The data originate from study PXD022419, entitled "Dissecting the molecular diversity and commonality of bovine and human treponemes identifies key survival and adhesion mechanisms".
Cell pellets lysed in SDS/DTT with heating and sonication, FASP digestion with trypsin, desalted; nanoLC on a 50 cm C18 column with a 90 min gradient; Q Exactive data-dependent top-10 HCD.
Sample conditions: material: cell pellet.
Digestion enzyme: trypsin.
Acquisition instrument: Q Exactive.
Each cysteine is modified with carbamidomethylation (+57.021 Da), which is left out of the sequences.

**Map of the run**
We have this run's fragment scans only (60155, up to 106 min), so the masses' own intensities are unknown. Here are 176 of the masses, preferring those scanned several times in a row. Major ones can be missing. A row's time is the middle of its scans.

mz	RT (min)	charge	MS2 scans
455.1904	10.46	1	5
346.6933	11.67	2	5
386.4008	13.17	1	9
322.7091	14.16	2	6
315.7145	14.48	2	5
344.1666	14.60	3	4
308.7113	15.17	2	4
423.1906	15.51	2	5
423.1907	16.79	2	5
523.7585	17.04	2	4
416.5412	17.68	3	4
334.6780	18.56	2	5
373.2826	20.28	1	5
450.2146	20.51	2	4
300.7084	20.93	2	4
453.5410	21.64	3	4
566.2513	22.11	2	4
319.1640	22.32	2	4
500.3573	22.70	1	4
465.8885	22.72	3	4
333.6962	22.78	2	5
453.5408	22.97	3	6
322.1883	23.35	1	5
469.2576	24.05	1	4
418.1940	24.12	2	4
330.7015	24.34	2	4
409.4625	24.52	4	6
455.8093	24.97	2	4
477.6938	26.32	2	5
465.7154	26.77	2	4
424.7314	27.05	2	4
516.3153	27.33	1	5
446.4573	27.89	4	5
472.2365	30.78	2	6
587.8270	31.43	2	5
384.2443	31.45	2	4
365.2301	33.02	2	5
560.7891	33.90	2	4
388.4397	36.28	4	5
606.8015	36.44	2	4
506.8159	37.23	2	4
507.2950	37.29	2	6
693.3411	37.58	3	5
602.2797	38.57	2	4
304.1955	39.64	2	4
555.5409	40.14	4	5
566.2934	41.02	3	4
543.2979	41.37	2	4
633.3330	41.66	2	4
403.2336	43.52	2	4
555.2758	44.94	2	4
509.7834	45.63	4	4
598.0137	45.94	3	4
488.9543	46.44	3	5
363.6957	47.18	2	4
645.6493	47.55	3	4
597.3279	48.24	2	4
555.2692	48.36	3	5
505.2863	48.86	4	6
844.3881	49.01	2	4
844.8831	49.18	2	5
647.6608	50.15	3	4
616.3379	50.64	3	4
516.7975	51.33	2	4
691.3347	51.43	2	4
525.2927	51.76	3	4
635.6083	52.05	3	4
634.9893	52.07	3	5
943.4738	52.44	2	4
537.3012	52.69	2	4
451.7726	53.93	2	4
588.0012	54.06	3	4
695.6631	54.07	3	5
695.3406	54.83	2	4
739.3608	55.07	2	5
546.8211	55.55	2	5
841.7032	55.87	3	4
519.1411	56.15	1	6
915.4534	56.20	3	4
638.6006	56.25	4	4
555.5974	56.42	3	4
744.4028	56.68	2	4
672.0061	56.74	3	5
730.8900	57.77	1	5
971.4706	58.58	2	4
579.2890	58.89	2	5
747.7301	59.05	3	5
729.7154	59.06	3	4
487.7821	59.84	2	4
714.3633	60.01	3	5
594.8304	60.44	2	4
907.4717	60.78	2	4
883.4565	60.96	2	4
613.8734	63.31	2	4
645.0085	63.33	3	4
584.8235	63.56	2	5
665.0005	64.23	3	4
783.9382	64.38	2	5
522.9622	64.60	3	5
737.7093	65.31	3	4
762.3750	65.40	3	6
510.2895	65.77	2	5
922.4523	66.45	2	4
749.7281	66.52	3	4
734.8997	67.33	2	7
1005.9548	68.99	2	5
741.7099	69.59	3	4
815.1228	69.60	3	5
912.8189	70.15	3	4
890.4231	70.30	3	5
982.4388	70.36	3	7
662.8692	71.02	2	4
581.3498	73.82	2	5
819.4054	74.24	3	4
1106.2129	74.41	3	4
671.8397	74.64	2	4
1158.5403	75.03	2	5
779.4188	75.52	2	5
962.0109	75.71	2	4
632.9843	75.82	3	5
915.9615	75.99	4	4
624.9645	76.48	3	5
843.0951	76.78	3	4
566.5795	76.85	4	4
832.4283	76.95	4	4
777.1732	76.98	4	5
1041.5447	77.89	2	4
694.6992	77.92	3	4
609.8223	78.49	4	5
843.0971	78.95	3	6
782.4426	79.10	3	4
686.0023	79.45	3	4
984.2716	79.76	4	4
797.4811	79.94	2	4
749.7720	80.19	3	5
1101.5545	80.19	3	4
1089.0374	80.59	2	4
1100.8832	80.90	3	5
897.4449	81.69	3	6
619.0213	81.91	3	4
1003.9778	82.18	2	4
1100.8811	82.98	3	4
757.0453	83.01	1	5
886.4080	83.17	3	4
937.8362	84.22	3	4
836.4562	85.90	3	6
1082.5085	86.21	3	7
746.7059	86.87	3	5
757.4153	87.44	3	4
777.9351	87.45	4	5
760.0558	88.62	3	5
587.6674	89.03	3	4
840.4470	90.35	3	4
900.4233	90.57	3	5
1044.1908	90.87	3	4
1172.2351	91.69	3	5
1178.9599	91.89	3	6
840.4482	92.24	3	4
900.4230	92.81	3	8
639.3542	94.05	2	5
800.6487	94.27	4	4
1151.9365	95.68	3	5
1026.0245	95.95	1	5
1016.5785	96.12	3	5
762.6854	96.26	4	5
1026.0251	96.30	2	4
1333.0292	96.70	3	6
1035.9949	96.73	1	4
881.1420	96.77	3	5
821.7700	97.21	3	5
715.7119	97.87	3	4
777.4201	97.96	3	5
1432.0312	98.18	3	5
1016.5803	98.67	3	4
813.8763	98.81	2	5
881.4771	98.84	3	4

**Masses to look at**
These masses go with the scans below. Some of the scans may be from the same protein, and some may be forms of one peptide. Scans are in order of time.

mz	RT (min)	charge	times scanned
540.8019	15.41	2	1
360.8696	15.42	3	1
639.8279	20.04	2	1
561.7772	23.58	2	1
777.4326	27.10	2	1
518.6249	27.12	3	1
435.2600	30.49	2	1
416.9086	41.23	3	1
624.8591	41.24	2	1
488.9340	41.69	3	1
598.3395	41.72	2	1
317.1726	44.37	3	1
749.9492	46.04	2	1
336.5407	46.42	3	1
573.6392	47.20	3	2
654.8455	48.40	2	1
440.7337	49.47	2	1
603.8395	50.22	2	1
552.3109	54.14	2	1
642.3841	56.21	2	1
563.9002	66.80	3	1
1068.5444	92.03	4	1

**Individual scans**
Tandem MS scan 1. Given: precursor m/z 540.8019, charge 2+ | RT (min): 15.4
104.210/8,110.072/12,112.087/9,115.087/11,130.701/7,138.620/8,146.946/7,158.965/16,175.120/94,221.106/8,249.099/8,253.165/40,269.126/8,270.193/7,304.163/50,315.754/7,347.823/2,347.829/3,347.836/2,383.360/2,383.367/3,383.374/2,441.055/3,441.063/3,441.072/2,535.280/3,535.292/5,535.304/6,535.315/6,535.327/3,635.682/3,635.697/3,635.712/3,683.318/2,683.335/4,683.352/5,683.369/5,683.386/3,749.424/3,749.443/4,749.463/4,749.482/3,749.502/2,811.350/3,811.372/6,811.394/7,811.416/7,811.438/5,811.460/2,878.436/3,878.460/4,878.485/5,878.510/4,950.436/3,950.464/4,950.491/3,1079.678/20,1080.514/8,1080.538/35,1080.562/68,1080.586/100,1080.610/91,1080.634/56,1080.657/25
What it could be:
#1 IRQHLEER (secure)
Protein: NAD(P)/FAD-dependent oxidoreductase (FUT82_15030, A0AAE6IVV9, Treponema phagedenis)
Fragment annotation: H immonium 110.07, R-NH3 immonium 112.09, y1 175.12, b2-NH3 253.17, b2 270.19, y2 304.16, b4 535.32, y5 683.35, y6 811.42, y7-NH3 950.49

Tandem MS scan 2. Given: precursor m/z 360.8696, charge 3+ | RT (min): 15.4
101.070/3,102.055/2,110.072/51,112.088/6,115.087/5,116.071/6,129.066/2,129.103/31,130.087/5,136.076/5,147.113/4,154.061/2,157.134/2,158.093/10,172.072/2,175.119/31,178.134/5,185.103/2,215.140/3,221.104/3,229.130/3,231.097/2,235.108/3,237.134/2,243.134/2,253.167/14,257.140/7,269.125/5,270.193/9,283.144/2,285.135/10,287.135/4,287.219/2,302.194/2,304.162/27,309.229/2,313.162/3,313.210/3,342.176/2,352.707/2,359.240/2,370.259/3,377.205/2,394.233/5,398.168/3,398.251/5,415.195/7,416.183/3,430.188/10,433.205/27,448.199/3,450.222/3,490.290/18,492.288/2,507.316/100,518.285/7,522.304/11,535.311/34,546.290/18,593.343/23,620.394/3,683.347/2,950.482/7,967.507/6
The same neutral mass as scan 1, in a different charge state and at about the same time. The peaks in common include that scan's b2, b4, y1, y2 and y5.
What it could be:
#1 IRQHLEER (secure)
Protein: NAD(P)/FAD-dependent oxidoreductase (FUT82_15030, A0AAE6IVV9, Treponema phagedenis)
Fragment annotation: Q immonium 101.07, E immonium 102.06, H immonium 110.07, R-NH3 immonium 112.09, y1-NH3 158.09, y1 175.12, internal LE-CO 215.14, internal LE 243.13, b2-NH3 253.17, b2 270.19, y2-NH3 287.14, y2 304.16, y5^2+ 342.18, a3 370.26, b3 398.25, y3-H2O 415.20, y3-NH3 416.18, y3 433.21, a4 507.32, b4-NH3 518.29, b4 535.31, y4 546.29, y5 683.35, y7-NH3 950.48, y7 967.51

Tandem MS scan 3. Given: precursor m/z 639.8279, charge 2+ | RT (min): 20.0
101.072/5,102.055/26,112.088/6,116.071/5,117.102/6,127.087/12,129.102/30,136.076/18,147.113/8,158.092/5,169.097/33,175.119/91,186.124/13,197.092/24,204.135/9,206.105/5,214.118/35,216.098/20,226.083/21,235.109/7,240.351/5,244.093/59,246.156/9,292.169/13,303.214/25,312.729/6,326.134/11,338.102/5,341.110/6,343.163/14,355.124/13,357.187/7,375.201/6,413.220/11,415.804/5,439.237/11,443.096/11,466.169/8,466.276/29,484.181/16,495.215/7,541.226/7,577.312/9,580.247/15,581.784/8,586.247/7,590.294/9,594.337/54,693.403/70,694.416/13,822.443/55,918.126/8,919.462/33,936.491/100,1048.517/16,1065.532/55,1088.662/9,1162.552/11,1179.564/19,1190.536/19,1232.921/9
What it could be:
#1 VNENEVQYKR (secure)
Protein: NAD(P)/FAD-dependent oxidoreductase (FUT82_15030, A0AAE6IVV9, Treponema phagedenis)
Fragment annotation: Q immonium 101.07, E immonium 102.06, R-NH3 immonium 112.09, Y immonium 136.08, y1-NH3 158.09, y1 175.12, a2 186.12, b2-NH3 197.09, b2 214.12, internal NE-CO 216.10, internal NE-H2O 226.08, internal NE 244.09, y2 303.21, b3-NH3 326.13, b3 343.16, y3 466.28, y4-NH3 577.31, y9-NH3^2+ 581.78, b5 586.25, y9^2+ 590.29, y4 594.34, y5 693.40, y6 822.44, y7-NH3 919.46, y7 936.49, y8-NH3 1048.52, y8 1065.53, y9-NH3 1162.55, y9 1179.56

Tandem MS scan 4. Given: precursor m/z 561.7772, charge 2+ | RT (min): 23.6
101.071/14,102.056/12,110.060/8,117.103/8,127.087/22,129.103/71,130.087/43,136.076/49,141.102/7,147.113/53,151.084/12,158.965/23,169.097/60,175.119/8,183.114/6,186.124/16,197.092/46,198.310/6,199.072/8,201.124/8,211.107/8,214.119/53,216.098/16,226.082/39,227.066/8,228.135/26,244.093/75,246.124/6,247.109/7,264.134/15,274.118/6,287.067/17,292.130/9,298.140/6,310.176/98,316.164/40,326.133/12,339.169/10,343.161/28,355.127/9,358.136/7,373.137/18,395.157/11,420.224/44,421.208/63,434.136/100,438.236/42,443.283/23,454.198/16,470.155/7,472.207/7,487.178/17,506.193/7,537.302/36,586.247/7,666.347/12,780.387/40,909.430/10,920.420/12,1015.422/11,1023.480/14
Against scan 3, the neutral mass is about 156.10 Da lighter. Shared peaks include scan 3's b2, b3 and b5. Moved by the same mass: scan 3's y2 to 147.11 (y1 here), y3 to 310.18 (y2 here), y4 to 438.24 (y3 here), y5 to 537.30 (y4 here), y6 to 666.35 (y5 here).
What it could be:
#1 VNENEVQYK (secure)
Protein: NAD(P)/FAD-dependent oxidoreductase (FUT82_15030, A0AAE6IVV9, Treponema phagedenis)
Fragment annotation: Q immonium 101.07, E immonium 102.06, y1-H2O 129.10, y1-NH3 130.09, Y immonium 136.08, y1 147.11, a2 186.12, b2-NH3 197.09, b2 214.12, internal NE-CO 216.10, internal NE-H2O 226.08, internal VQ 228.14, internal NE 244.09, internal QY-CO 264.13, internal QY 292.13, y2 310.18, b3-NH3 326.13, b3 343.16, internal ENE-H2O 355.13, internal NEN 358.14, internal ENE 373.14, y3-H2O 420.22, y3-NH3 421.21, y3 438.24, internal ENEV 472.21, internal NENE 487.18, y4 537.30, b5 586.25, y5 666.35, y6 780.39, y7 909.43, y8 1023.48

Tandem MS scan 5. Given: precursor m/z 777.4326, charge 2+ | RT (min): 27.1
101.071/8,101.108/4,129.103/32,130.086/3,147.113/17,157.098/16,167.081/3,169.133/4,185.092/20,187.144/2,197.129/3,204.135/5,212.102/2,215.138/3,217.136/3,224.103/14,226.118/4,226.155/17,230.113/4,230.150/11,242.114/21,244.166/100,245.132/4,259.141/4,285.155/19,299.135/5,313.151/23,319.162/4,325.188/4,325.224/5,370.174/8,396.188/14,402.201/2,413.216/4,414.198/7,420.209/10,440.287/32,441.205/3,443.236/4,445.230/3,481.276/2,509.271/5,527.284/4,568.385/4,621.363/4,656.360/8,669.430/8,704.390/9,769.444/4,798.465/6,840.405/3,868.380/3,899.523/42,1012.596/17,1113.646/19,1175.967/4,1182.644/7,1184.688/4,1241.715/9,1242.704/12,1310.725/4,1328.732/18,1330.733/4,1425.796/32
What it could be:
#1 GAPSGATLTETKPVPK (secure)
Protein: Oxaloacetate decarboxylase gamma chain (FUT82_03430, A0A0B7GS40, Treponema phagedenis)
Fragment annotation: a2 101.07, K immonium 101.11, y1-H2O 129.10, y1-NH3 130.09, y1 147.11, internal PS-CO 157.10, internal PS-H2O 167.08, internal PV-CO 169.13, internal PS 185.09, internal TL-CO 187.14, internal PV 197.13, internal GAT-H2O 212.10, internal TL 215.14, internal PSG-H2O 224.10, b3 226.12, y2-H2O 226.16, internal GAT 230.11, internal TK 230.15, internal PSG 242.11, y2 244.17, a4 285.16, b4 313.15, y3-H2O 325.22, b5 370.17, a6 413.22, internal PSGAT 414.20, y4 440.29, b6 441.21, internal TLTE 445.23, internal PSGATL 527.28, y5 568.39, y12^2+ 621.36, y13-NH3^2+ 656.36, y6 669.43, b15^2+ 704.39, y7 798.47, y8 899.52, y9 1012.60, y10 1113.65, y11 1184.69, y12 1241.72, y13-H2O 1310.73, y13 1328.73, y14 1425.80

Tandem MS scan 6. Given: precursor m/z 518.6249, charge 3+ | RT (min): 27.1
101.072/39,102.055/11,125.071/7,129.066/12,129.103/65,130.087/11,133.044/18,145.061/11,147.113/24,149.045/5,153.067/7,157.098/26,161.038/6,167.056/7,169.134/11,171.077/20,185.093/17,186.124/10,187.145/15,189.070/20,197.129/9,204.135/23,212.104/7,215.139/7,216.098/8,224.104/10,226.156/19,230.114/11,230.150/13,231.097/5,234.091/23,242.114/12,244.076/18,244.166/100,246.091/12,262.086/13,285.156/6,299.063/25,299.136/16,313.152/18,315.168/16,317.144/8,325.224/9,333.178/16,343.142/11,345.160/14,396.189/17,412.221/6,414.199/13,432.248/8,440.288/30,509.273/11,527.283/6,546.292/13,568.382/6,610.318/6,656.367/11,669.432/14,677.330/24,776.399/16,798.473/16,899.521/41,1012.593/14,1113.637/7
The same neutral mass as scan 5, at another charge and at about the same time. Recurring here: scan 5's y2, y4, y5, y6, y7, y8, y9 and y10.
What it could be:
#1 GAPSGATLTETKPVPK (secure)
Protein: Oxaloacetate decarboxylase gamma chain (FUT82_03430, A0A0B7GS40, Treponema phagedenis)
Fragment annotation: a2 101.07, E immonium 102.06, b2 129.07, y1-H2O 129.10, y1-NH3 130.09, y1 147.11, internal GAT-H2O 212.10, internal SGA 216.10, internal PSG-H2O 224.10, y2-H2O 226.16, internal GAT 230.11, internal PSG 242.11, y2 244.17, a4 285.16, b4 313.15, internal SGAT 317.14, y3-H2O 325.22, internal PSGAT 414.20, y4 440.29, internal PSGATL 527.28, y5 568.38, y13-NH3^2+ 656.37, y6 669.43, y7 798.47, y8 899.52, y9 1012.59, y10 1113.64
Likely interfering peptide: CTVMNVEGK/2 at m/z 519.24, with y2 204.14, b2 262.09, y3 333.18, y4 432.25, y5 546.29, y6 677.33, y7 776.40

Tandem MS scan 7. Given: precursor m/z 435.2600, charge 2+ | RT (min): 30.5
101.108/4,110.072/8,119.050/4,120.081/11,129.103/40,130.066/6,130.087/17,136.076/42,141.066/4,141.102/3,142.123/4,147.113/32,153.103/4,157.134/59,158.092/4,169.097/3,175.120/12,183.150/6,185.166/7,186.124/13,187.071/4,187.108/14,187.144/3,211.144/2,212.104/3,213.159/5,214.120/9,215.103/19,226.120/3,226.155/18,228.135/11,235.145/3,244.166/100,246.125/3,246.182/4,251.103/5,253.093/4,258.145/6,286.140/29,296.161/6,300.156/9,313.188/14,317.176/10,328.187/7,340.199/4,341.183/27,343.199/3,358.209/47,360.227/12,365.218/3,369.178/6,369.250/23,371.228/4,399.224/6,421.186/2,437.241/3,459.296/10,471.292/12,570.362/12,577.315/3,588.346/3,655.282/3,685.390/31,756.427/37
What it could be:
#1 IADVINPK (secure)
Protein: NAD(P)/FAD-dependent oxidoreductase (FUT82_15030, A0AAE6IVV9, Treponema phagedenis)
Fragment annotation: K immonium 101.11, y1-H2O 129.10, y1-NH3 130.09, y1 147.11, a2 157.13, internal VI-CO 185.17, internal AD 187.07, internal DV-CO 187.11, internal NP 212.10, internal VI 213.16, internal DV 215.10, y2-H2O 226.16, internal IN 228.14, y2 244.17, internal ADV 286.14, b3 300.16, internal DVI 328.19, y3-H2O 340.20, y3-NH3 341.18, y6^2+ 343.20, y3 358.21, a4 371.23, b4 399.22, y4 471.29, y5 570.36, y6 685.39, y7 756.43

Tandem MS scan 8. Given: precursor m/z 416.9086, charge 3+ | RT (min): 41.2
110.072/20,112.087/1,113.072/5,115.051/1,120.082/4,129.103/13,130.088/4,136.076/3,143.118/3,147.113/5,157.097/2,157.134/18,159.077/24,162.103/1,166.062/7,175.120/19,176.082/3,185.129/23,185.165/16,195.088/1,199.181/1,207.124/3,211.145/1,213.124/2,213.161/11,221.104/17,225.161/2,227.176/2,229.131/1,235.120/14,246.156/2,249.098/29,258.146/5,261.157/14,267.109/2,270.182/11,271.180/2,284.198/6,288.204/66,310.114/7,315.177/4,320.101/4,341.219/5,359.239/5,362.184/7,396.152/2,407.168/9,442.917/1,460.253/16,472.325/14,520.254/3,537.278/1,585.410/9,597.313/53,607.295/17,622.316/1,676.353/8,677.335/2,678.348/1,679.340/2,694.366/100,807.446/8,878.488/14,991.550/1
What it could be:
#1 TGVIALPHGDLR (secure)
Protein: Queuine tRNA-ribosyltransferase (tgt, A0A0B7GVY5, Treponema phagedenis)
Fragment annotation: H immonium 110.07, R-NH3 immonium 112.09, internal GV-CO 129.10, internal GV 157.10, internal IA-CO 157.13, b2 159.08, y1 175.12, internal IA 185.13, internal VI-CO 185.17, internal HG 195.09, internal PH-CO 207.12, internal LP 211.15, internal VI 213.16, internal PH 235.12, b3 258.15, internal GVI 270.18, y2-NH3 271.18, internal VIA 284.20, y2 288.20, internal HGD 310.11, internal GVIA 341.22, internal PHGD 407.17, y4 460.25, internal PHGDL 520.25, y5 597.31, y6-H2O 676.35, y6-NH3 677.34, y6 694.37, y7 807.45, y8 878.49

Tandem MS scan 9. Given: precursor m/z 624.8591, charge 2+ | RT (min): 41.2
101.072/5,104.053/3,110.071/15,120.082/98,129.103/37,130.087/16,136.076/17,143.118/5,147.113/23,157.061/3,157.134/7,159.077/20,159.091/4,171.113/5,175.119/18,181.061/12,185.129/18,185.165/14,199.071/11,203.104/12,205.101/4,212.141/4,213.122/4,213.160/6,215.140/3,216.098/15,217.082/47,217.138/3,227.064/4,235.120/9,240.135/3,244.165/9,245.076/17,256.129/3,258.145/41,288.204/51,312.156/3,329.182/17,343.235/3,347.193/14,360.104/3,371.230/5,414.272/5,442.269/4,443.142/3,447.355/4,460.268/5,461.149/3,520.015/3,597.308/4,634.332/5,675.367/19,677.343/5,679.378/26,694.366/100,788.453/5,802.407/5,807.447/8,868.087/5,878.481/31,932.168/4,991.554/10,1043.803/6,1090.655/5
Same neutral mass as scan 8, at another charge and at about the same time. The peaks in common include scan 8's b2, b3, y1, y2, y5, y6, y7 and y8.
What it could be:
#1 TGVIALPHGDLR (secure)
Protein: Queuine tRNA-ribosyltransferase (tgt, A0A0B7GVY5, Treponema phagedenis)
Fragment annotation: H immonium 110.07, b2 159.08, y1 175.12, b3-H2O 240.14, b3 258.15, y2 288.20, a4 343.24, b4 371.23, a5 414.27, b5 442.27, y5 597.31, y6-NH3 677.34, y6 694.37, y7 807.45, y8 878.48, y9 991.55, y10 1090.66

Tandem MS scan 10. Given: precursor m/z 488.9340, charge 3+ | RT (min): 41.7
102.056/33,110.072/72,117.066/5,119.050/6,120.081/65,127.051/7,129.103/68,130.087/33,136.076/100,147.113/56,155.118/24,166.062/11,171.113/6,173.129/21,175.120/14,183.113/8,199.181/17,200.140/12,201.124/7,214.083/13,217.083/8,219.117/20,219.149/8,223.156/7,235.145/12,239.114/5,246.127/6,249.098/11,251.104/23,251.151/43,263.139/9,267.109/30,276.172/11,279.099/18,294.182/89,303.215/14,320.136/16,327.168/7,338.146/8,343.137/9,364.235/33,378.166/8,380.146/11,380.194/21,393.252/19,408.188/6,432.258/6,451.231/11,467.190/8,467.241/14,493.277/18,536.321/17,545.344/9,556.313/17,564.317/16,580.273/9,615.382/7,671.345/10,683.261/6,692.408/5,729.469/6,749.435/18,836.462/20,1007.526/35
What it could be:
#1 GSSIIGNSGFLEKR (secure)
Protein: NAD(P)/FAD-dependent oxidoreductase (FUT82_15030, A0AAE6IVV9, Treponema phagedenis)
Fragment annotation: E immonium 102.06, a2 117.07, F immonium 120.08, b2-H2O 127.05, y1 175.12, b3-H2O 214.08, y2 303.22, b4-H2O 327.17, y3 432.26, y8-NH3^2+ 467.24, y4 545.34, y5 692.41, y6 749.44, y7 836.46, y9 1007.53
Likely interfering peptide: ILHEAETDYVFK/3 at m/z 488.92, with y1 147.11, y2 294.18, b3 364.24, y3 393.25, b4 493.28, y4 556.31, b5 564.32, y5 671.35

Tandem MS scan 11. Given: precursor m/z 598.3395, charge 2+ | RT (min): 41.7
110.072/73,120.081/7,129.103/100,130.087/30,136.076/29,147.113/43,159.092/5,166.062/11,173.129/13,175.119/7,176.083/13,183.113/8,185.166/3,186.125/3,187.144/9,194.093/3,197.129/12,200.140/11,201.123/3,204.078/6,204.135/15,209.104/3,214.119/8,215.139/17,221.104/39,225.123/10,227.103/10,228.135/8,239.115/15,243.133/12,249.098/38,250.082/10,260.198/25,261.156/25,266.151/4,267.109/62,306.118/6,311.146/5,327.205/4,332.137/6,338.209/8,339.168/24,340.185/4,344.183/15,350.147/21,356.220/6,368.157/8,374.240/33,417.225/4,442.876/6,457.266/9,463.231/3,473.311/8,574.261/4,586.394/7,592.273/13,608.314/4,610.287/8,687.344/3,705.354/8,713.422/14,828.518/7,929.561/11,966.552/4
What it could be:
#1 EHTLELVNLK (secure)
Protein: NAD(P)/FAD-dependent oxidoreductase (FUT82_15030, A0AAE6IVV9, Treponema phagedenis)
Fragment annotation: H immonium 110.07, y1-H2O 129.10, y1-NH3 130.09, y1 147.11, internal VN-CO 186.13, internal TL-CO 187.14, internal TL-H2O 197.13, internal NL-CO 200.14, internal VN 214.12, internal TL 215.14, internal LE-H2O 225.12, internal NL 228.14, a2 239.12, internal LE 243.13, b2-H2O 249.10, y2 260.20, b2 267.11, internal LVN 327.21, internal LEL-H2O 338.21, internal TLE 344.18, b3-H2O 350.15, internal LEL 356.22, b3 368.16, y3 374.24, internal TLEL 457.27, b4-H2O 463.23, y4 473.31, y5 586.39, b5-H2O 592.27, b5 610.29, b6-H2O 705.35, y7 828.52, y8 929.56

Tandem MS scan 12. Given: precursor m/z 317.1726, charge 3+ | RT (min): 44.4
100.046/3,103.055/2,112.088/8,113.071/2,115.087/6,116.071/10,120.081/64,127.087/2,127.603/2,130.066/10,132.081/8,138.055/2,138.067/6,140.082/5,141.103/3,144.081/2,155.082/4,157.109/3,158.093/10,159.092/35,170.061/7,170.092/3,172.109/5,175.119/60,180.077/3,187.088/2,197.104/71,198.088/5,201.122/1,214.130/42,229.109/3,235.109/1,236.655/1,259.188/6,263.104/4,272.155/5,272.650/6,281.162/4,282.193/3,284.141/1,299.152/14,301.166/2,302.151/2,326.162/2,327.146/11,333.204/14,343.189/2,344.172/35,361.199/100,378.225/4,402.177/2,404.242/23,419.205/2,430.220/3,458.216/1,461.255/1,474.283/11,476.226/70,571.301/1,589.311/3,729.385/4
What it could be:
#1 GRFDLWR (secure)
Protein: NAD(P)/FAD-dependent oxidoreductase (FUT82_15030, A0AAE6IVV9, Treponema phagedenis)
Fragment annotation: R-NH3 immonium 112.09, F immonium 120.08, y1-H2O 157.11, y1-NH3 158.09, W immonium 159.09, y1 175.12, b2-NH3 197.10, b2 214.13, internal FD-CO 235.11, internal FD 263.10, a3 333.20, b3-H2O 343.19, b3-NH3 344.17, b3 361.20, internal RFD 419.21, b4-H2O 458.22, y3 474.28, b4 476.23, b5-H2O 571.30, b5 589.31

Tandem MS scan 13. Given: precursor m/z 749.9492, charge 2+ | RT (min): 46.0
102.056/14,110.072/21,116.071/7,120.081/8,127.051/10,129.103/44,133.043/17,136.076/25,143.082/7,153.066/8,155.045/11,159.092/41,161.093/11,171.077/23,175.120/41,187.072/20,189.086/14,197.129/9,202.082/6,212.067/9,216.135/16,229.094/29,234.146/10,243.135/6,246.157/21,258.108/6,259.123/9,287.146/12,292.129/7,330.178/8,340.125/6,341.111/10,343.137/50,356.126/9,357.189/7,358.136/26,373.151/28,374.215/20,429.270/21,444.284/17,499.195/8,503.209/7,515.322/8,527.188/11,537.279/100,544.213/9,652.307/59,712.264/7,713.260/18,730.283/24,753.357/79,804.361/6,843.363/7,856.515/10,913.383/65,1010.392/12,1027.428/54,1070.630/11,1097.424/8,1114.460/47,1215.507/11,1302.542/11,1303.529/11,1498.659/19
What it could be:
#1 SKNVTILLDAPISK (probable)
Protein: NAD(P)/FAD-dependent oxidoreductase (FUT82_15030, A0AAE6IVV9, Treponema phagedenis)
Fragment annotation: y1-H2O 129.10, b2 216.14, y2 234.15, b3 330.18, y4 444.28, y5 515.32, y8 856.52
Likely interfering peptide: NGGEWGEITSTSNCTDYQAR/3 at m/z 749.32, with y1 175.12, b3 229.09, y2 246.16, b4 358.14, y3 374.22, y4 537.28, b5 544.21, y5 652.31, b7 730.28, y6 753.36, b8 843.36, y7 913.38, y8 1027.43, y9 1114.46, y10 1215.51, y11 1302.54

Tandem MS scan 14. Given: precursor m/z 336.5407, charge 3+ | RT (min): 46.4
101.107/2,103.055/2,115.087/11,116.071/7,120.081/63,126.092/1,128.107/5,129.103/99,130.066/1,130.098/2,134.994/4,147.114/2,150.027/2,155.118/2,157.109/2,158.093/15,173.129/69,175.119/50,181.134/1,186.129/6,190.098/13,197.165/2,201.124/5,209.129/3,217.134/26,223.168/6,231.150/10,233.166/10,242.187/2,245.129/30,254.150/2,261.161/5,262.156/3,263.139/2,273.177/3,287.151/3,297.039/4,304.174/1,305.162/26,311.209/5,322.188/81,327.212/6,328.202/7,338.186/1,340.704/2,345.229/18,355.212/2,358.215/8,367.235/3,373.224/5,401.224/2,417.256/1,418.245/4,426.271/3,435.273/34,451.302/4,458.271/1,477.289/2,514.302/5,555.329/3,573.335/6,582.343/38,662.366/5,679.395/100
What it could be:
#1 SLKPFIFR (secure)
Protein: NAD(P)/FAD-dependent oxidoreductase (FUT82_15030, A0AAE6IVV9, Treponema phagedenis)
Fragment annotation: K immonium 101.11, F immonium 120.08, y1-H2O 157.11, y1-NH3 158.09, a2 173.13, y1 175.12, b2 201.12, internal PF-CO 217.13, internal FI-CO 233.17, internal LK 242.19, internal PF 245.13, internal FI 261.16, y2-NH3 305.16, b3-H2O 311.21, y2 322.19, internal PFI 358.22, internal KPF 373.22, b7^2+ 417.26, y3-NH3 418.25, b4 426.27, y3 435.27, b5-H2O 555.33, b5 573.34, y4 582.34, y5-NH3 662.37, y5 679.40

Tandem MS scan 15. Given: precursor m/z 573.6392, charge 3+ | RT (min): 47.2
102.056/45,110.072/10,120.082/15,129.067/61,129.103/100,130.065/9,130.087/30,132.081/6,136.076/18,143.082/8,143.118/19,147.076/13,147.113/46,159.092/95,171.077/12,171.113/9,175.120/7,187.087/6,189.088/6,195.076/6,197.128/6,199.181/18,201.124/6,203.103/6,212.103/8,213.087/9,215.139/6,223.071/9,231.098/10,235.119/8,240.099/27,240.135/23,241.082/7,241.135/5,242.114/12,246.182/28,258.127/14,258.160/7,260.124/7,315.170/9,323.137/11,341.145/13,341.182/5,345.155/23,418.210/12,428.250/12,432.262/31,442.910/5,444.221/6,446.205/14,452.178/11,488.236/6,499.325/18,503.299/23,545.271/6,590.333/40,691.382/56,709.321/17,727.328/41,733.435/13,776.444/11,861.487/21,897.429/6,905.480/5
What it could be:
#1 EQTEKELGLTSAWVK (secure)
Protein: Queuine tRNA-ribosyltransferase (tgt, A0A0B7GVY5, Treponema phagedenis)
Fragment annotation: a1 102.06, y1-H2O 129.10, y1-NH3 130.09, internal LG-CO 143.12, y1 147.11, W immonium 159.09, internal TS-H2O 171.08, internal LG 171.11, internal TS 189.09, internal LT-H2O 197.13, internal TE-CO 203.10, internal TE-H2O 213.09, internal LT 215.14, internal TE 231.10, b2-H2O 240.10, b2-NH3 241.08, internal TSA-H2O 242.11, y2 246.18, internal AW 258.13, internal TSA 260.12, b3-H2O 341.15, internal SAW 345.16, internal KELG 428.25, y3 432.26, internal TSAW 446.21, internal TEKE 488.24, y4 503.30, y5 590.33, y6 691.38, b6-H2O 727.33, y8 861.49, b8-H2O 897.43

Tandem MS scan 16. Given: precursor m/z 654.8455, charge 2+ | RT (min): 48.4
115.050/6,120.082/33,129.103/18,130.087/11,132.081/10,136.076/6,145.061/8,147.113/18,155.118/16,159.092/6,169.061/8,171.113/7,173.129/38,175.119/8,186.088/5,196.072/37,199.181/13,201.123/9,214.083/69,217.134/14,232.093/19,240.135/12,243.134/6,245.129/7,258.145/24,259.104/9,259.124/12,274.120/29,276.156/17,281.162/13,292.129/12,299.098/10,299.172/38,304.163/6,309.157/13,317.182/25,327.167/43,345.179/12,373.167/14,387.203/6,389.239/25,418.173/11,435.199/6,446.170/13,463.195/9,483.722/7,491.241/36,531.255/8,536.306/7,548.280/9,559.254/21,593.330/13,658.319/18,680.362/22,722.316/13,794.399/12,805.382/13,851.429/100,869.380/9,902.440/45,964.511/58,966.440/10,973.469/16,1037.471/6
Against scan 10, this peptide measures about 156.10 Da lighter. Shifted by that mass: that scan's y2 to 147.11 (y1 here), y3 to 276.16 (y2 here), y4 to 389.24 (y3 here), y5 to 536.31 (y4 here), y6 to 593.33 (y5 here).
What it could be:
#1 GSSIIGNSGFLEK (secure)
Protein: NAD(P)/FAD-dependent oxidoreductase (FUT82_15030, A0AAE6IVV9, Treponema phagedenis)
Fragment annotation: F immonium 120.08, y1-H2O 129.10, y1-NH3 130.09, b2 145.06, y1 147.11, internal IG 171.11, internal SI-CO 173.13, internal SI 201.12, b3-H2O 214.08, b3 232.09, internal LE 243.13, y2-H2O 258.15, internal GNS 259.10, y2 276.16, internal SGF 292.13, a4 317.18, b4-H2O 327.17, b4 345.18, y3 389.24, y4 536.31, y5 593.33, y6 680.36, y7 794.40, y8 851.43, b10-H2O 902.44, y9 964.51
Likely interfering peptide: SWAPFAAM(+15.99)EER/2 at m/z 655.80, with y1 175.12, b2 274.12, y2 304.16, y6 722.32, y7 869.38, y8 966.44, y9 1037.47

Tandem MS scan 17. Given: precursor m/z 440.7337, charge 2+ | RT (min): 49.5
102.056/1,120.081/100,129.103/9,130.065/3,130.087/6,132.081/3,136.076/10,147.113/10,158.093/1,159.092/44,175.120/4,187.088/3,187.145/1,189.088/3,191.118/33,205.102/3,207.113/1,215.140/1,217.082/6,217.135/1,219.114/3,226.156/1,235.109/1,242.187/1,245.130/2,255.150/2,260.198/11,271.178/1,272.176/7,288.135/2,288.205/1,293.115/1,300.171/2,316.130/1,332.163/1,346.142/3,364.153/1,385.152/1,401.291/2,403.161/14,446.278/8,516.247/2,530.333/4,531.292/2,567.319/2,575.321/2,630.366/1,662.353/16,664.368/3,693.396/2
What it could be:
#1 AFSEWLK (secure)
Protein: Queuine tRNA-ribosyltransferase (tgt, A0A0B7GVY5, Treponema phagedenis)
Fragment annotation: E immonium 102.06, F immonium 120.08, y1-H2O 129.10, y1-NH3 130.09, y1 147.11, W immonium 159.09, internal SE-CO 189.09, a2 191.12, internal FS-CO 207.11, internal SE 217.08, b2 219.11, internal FS 235.11, y2-H2O 242.19, y2 260.20, internal WL-CO 272.18, b3-H2O 288.14, internal WL 300.17, internal EW 316.13, internal FSE-H2O 346.14, internal FSE 364.15, internal SEW-H2O 385.15, internal SEW 403.16, y3 446.28, internal SEWL 516.25, y4 575.32, y5 662.35
Likely interfering peptide: KPYAAVYEILR/3 at m/z 441.59, with y1 175.12, b2 226.16, y2 288.21, y3 401.29, y4 530.33, b5 531.29, b6 630.37, y5 693.40

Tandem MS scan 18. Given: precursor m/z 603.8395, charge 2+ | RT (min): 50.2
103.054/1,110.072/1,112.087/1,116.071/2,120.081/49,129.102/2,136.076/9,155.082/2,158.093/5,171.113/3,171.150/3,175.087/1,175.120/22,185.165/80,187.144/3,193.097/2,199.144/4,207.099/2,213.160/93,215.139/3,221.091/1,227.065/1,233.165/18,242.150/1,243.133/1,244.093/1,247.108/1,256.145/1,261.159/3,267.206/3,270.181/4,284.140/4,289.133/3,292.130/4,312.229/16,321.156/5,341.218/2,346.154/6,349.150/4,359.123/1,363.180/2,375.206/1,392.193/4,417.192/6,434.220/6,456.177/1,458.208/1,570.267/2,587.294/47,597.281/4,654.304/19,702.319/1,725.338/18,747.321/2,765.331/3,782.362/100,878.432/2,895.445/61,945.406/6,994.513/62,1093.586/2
What it could be:
#1 IVVLGAGYAGMR (secure)
Protein: NAD(P)/FAD-dependent oxidoreductase (FUT82_15030, A0AAE6IVV9, Treponema phagedenis)
Fragment annotation: R-NH3 immonium 112.09, Y immonium 136.08, y1-NH3 158.09, internal LG 171.11, internal VV-CO 171.15, y1 175.12, a2 185.17, internal GY-CO 193.10, internal VV 199.14, b2 213.16, internal GY 221.09, internal LGA 242.15, internal VLG 270.18, y2-NH3 289.13, internal AGY 292.13, b3 312.23, internal VLGA 341.22, y3-NH3 346.15, internal GAGY 349.15, y3 363.18, y4-NH3 417.19, y4 434.22, y5 597.28, y6 654.30, y7 725.34, y8-NH3 765.33, y8 782.36, y9-NH3 878.43, y9 895.45, y10 994.51, y11 1093.59
Likely interfering peptide: FLNEDPWER/2 at m/z 603.28, with b2 261.16, b3 375.21, y4 587.29, y5 702.32, y7 945.41

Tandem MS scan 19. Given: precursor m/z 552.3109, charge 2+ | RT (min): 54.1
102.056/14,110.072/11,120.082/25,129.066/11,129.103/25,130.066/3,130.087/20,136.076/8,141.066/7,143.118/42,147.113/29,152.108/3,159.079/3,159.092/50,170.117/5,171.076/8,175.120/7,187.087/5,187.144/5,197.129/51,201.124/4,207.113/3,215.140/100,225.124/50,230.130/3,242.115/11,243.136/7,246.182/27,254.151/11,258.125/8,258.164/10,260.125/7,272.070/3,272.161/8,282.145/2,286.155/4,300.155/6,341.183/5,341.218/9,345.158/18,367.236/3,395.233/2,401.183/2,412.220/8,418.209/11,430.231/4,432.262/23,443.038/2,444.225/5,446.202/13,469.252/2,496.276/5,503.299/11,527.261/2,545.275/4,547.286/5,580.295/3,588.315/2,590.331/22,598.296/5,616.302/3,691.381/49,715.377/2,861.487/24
Relative to scan 15, the neutral mass is about 615.29 Da lighter. Recurring here: that scan's y1, y2, y3, y4, y5, y6 and y8.
What it could be:
#1 ELGLTSAWVK (secure)
Protein: Queuine tRNA-ribosyltransferase (tgt, A0A0B7GVY5, Treponema phagedenis)
Fragment annotation: a1 102.06, y1-H2O 129.10, y1-NH3 130.09, y1 147.11, W immonium 159.09, a2 215.14, b2-H2O 225.12, internal AW-CO 230.13, internal TSA-H2O 242.12, b2 243.14, y2 246.18, internal AW 258.13, internal TSA 260.13, a3 272.16, b3-H2O 282.15, internal WV 286.16, b3 300.16, internal SAW 345.16, b4-H2O 395.23, y3 432.26, internal SAWV 444.23, internal TSAW 446.20, b5-H2O 496.28, y4 503.30, y5 590.33, y6 691.38, y8 861.49

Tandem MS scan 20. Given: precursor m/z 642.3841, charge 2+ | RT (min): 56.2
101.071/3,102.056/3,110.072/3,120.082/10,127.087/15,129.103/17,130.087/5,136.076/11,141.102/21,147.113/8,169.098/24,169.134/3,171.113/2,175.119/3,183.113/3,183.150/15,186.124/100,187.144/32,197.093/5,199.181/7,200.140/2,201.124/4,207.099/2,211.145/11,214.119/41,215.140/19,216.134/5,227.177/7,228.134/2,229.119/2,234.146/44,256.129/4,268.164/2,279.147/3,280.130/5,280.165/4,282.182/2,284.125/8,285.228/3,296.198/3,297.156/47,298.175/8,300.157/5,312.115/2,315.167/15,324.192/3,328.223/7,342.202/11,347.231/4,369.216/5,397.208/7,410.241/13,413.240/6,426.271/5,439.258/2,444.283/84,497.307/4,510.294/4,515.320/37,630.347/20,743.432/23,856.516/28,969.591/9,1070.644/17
Compared with scan 13, this peptide measures about 215.13 Da lighter. Shared peaks include scan 13's y2, y4, y5 and y8.
What it could be:
#1 NVTILLDAPISK (secure)
Protein: NAD(P)/FAD-dependent oxidoreductase (FUT82_15030, A0AAE6IVV9, Treponema phagedenis)
Fragment annotation: y1-H2O 129.10, y1-NH3 130.09, internal AP-CO 141.10, y1 147.11, internal AP 169.10, internal VT-H2O 183.11, internal PI-CO 183.15, a2 186.12, internal TI-CO 187.14, b2-NH3 197.09, internal IL-CO 199.18, internal VT 201.12, internal PI 211.15, b2 214.12, internal TI 215.14, y2-H2O 216.13, internal IL 227.18, internal LD 229.12, y2 234.15, internal PIS-H2O 280.17, internal API 282.18, internal DAP 284.13, b3-H2O 297.16, internal PIS 298.18, internal LDA 300.16, b3 315.17, internal TIL 328.22, internal LLD 342.20, y3 347.23, internal APIS 369.22, internal LDAP 397.21, b4-H2O 410.24, internal LLDA 413.24, y4-H2O 426.27, y4 444.28, y5-H2O 497.31, y5 515.32, y6 630.35, y7 743.43, y8 856.52, y9 969.59, y10 1070.64

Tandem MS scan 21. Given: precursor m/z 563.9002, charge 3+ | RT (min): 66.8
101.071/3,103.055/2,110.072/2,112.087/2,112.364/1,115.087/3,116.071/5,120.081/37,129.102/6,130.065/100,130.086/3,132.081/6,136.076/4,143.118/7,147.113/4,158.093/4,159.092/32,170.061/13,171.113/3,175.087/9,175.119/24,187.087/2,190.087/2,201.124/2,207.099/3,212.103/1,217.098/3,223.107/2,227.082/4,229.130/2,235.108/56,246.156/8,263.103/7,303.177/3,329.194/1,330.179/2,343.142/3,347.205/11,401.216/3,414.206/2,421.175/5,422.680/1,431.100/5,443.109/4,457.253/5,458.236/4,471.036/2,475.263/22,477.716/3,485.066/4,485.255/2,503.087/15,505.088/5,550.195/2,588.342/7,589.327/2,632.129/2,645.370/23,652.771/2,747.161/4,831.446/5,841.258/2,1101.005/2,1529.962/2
What it could be: no confident match

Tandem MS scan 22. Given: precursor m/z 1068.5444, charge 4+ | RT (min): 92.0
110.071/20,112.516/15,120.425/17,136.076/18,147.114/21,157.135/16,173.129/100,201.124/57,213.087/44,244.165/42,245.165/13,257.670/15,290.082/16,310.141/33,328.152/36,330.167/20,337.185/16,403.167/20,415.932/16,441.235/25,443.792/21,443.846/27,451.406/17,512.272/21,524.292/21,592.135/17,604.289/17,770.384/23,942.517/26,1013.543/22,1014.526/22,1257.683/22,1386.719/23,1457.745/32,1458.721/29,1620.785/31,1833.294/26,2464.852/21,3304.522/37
What it could be:
#1 SIETVCELNPNGLAIGGLSVGEPTELYAEMLAFTAEHLPK (probable)
Protein: Queuine tRNA-ribosyltransferase (tgt, A0A0B7GVY5, Treponema phagedenis)
Fragment annotation: H immonium 110.07, Y immonium 136.08, y1 147.11, a2 173.13, b2 201.12, y2 244.17, internal CE 290.08, internal EPT-H2O 310.14, internal EPT 328.15, b3 330.17, internal CEL 403.17, internal PTEL 441.24, b5-H2O 512.27, y8 942.52, y9 1013.54, y11 1257.68, y12 1386.72, y13 1457.75, y14 1620.79

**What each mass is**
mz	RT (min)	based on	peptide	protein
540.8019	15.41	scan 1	IRQHLEER	NAD(P)/FAD-dependent oxidoreductase (A0AAE6IVV9)
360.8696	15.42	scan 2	IRQHLEER	NAD(P)/FAD-dependent oxidoreductase (A0AAE6IVV9)
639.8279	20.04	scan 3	VNENEVQYKR	NAD(P)/FAD-dependent oxidoreductase (A0AAE6IVV9)
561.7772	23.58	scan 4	VNENEVQYK	NAD(P)/FAD-dependent oxidoreductase (A0AAE6IVV9)
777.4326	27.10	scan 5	GAPSGATLTETKPVPK	Oxaloacetate decarboxylase gamma chain (A0A0B7GS40)
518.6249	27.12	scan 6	GAPSGATLTETKPVPK	Oxaloacetate decarboxylase gamma chain (A0A0B7GS40)
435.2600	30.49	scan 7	IADVINPK	NAD(P)/FAD-dependent oxidoreductase (A0AAE6IVV9)
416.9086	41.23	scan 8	TGVIALPHGDLR	tgt
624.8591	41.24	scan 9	TGVIALPHGDLR	tgt
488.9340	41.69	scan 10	GSSIIGNSGFLEKR	NAD(P)/FAD-dependent oxidoreductase (A0AAE6IVV9)
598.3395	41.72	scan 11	EHTLELVNLK	NAD(P)/FAD-dependent oxidoreductase (A0AAE6IVV9)
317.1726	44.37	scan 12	GRFDLWR	NAD(P)/FAD-dependent oxidoreductase (A0AAE6IVV9)
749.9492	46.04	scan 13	SKNVTILLDAPISK	NAD(P)/FAD-dependent oxidoreductase (A0AAE6IVV9)
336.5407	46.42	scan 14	SLKPFIFR	NAD(P)/FAD-dependent oxidoreductase (A0AAE6IVV9)
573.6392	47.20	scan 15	EQTEKELGLTSAWVK	tgt
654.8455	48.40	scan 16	GSSIIGNSGFLEK	NAD(P)/FAD-dependent oxidoreductase (A0AAE6IVV9)
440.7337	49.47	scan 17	AFSEWLK	tgt
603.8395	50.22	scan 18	IVVLGAGYAGMR	NAD(P)/FAD-dependent oxidoreductase (A0AAE6IVV9)
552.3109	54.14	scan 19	ELGLTSAWVK	tgt
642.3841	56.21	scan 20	NVTILLDAPISK	NAD(P)/FAD-dependent oxidoreductase (A0AAE6IVV9)
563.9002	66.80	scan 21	unknown	-
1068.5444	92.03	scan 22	SIETVCELNPNGLAIGGLSVGEPTELYAEMLAFTAEHLPK	tgt

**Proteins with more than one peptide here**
- Scans 1, 2, 3, 4, 7, 10, 11, 12, 13, 14, 16, 18 and 20: 12 peptides of NAD(P)/FAD-dependent oxidoreductase (FUT82_15030, A0AAE6IVV9, Treponema phagedenis). These scans cover residues 32-43, 89-96, 146-155, 160-167, 245-268, 288-301, 362-369 and 421-427 of its 427 residues.
- Scans 8, 9, 15, 17, 19 and 22: 5 peptides of Queuine tRNA-ribosyltransferase (tgt, A0A0B7GVY5, Treponema phagedenis). These scans cover residues 20-31, 159-173, 175-181 and 206-245 of its 376 residues.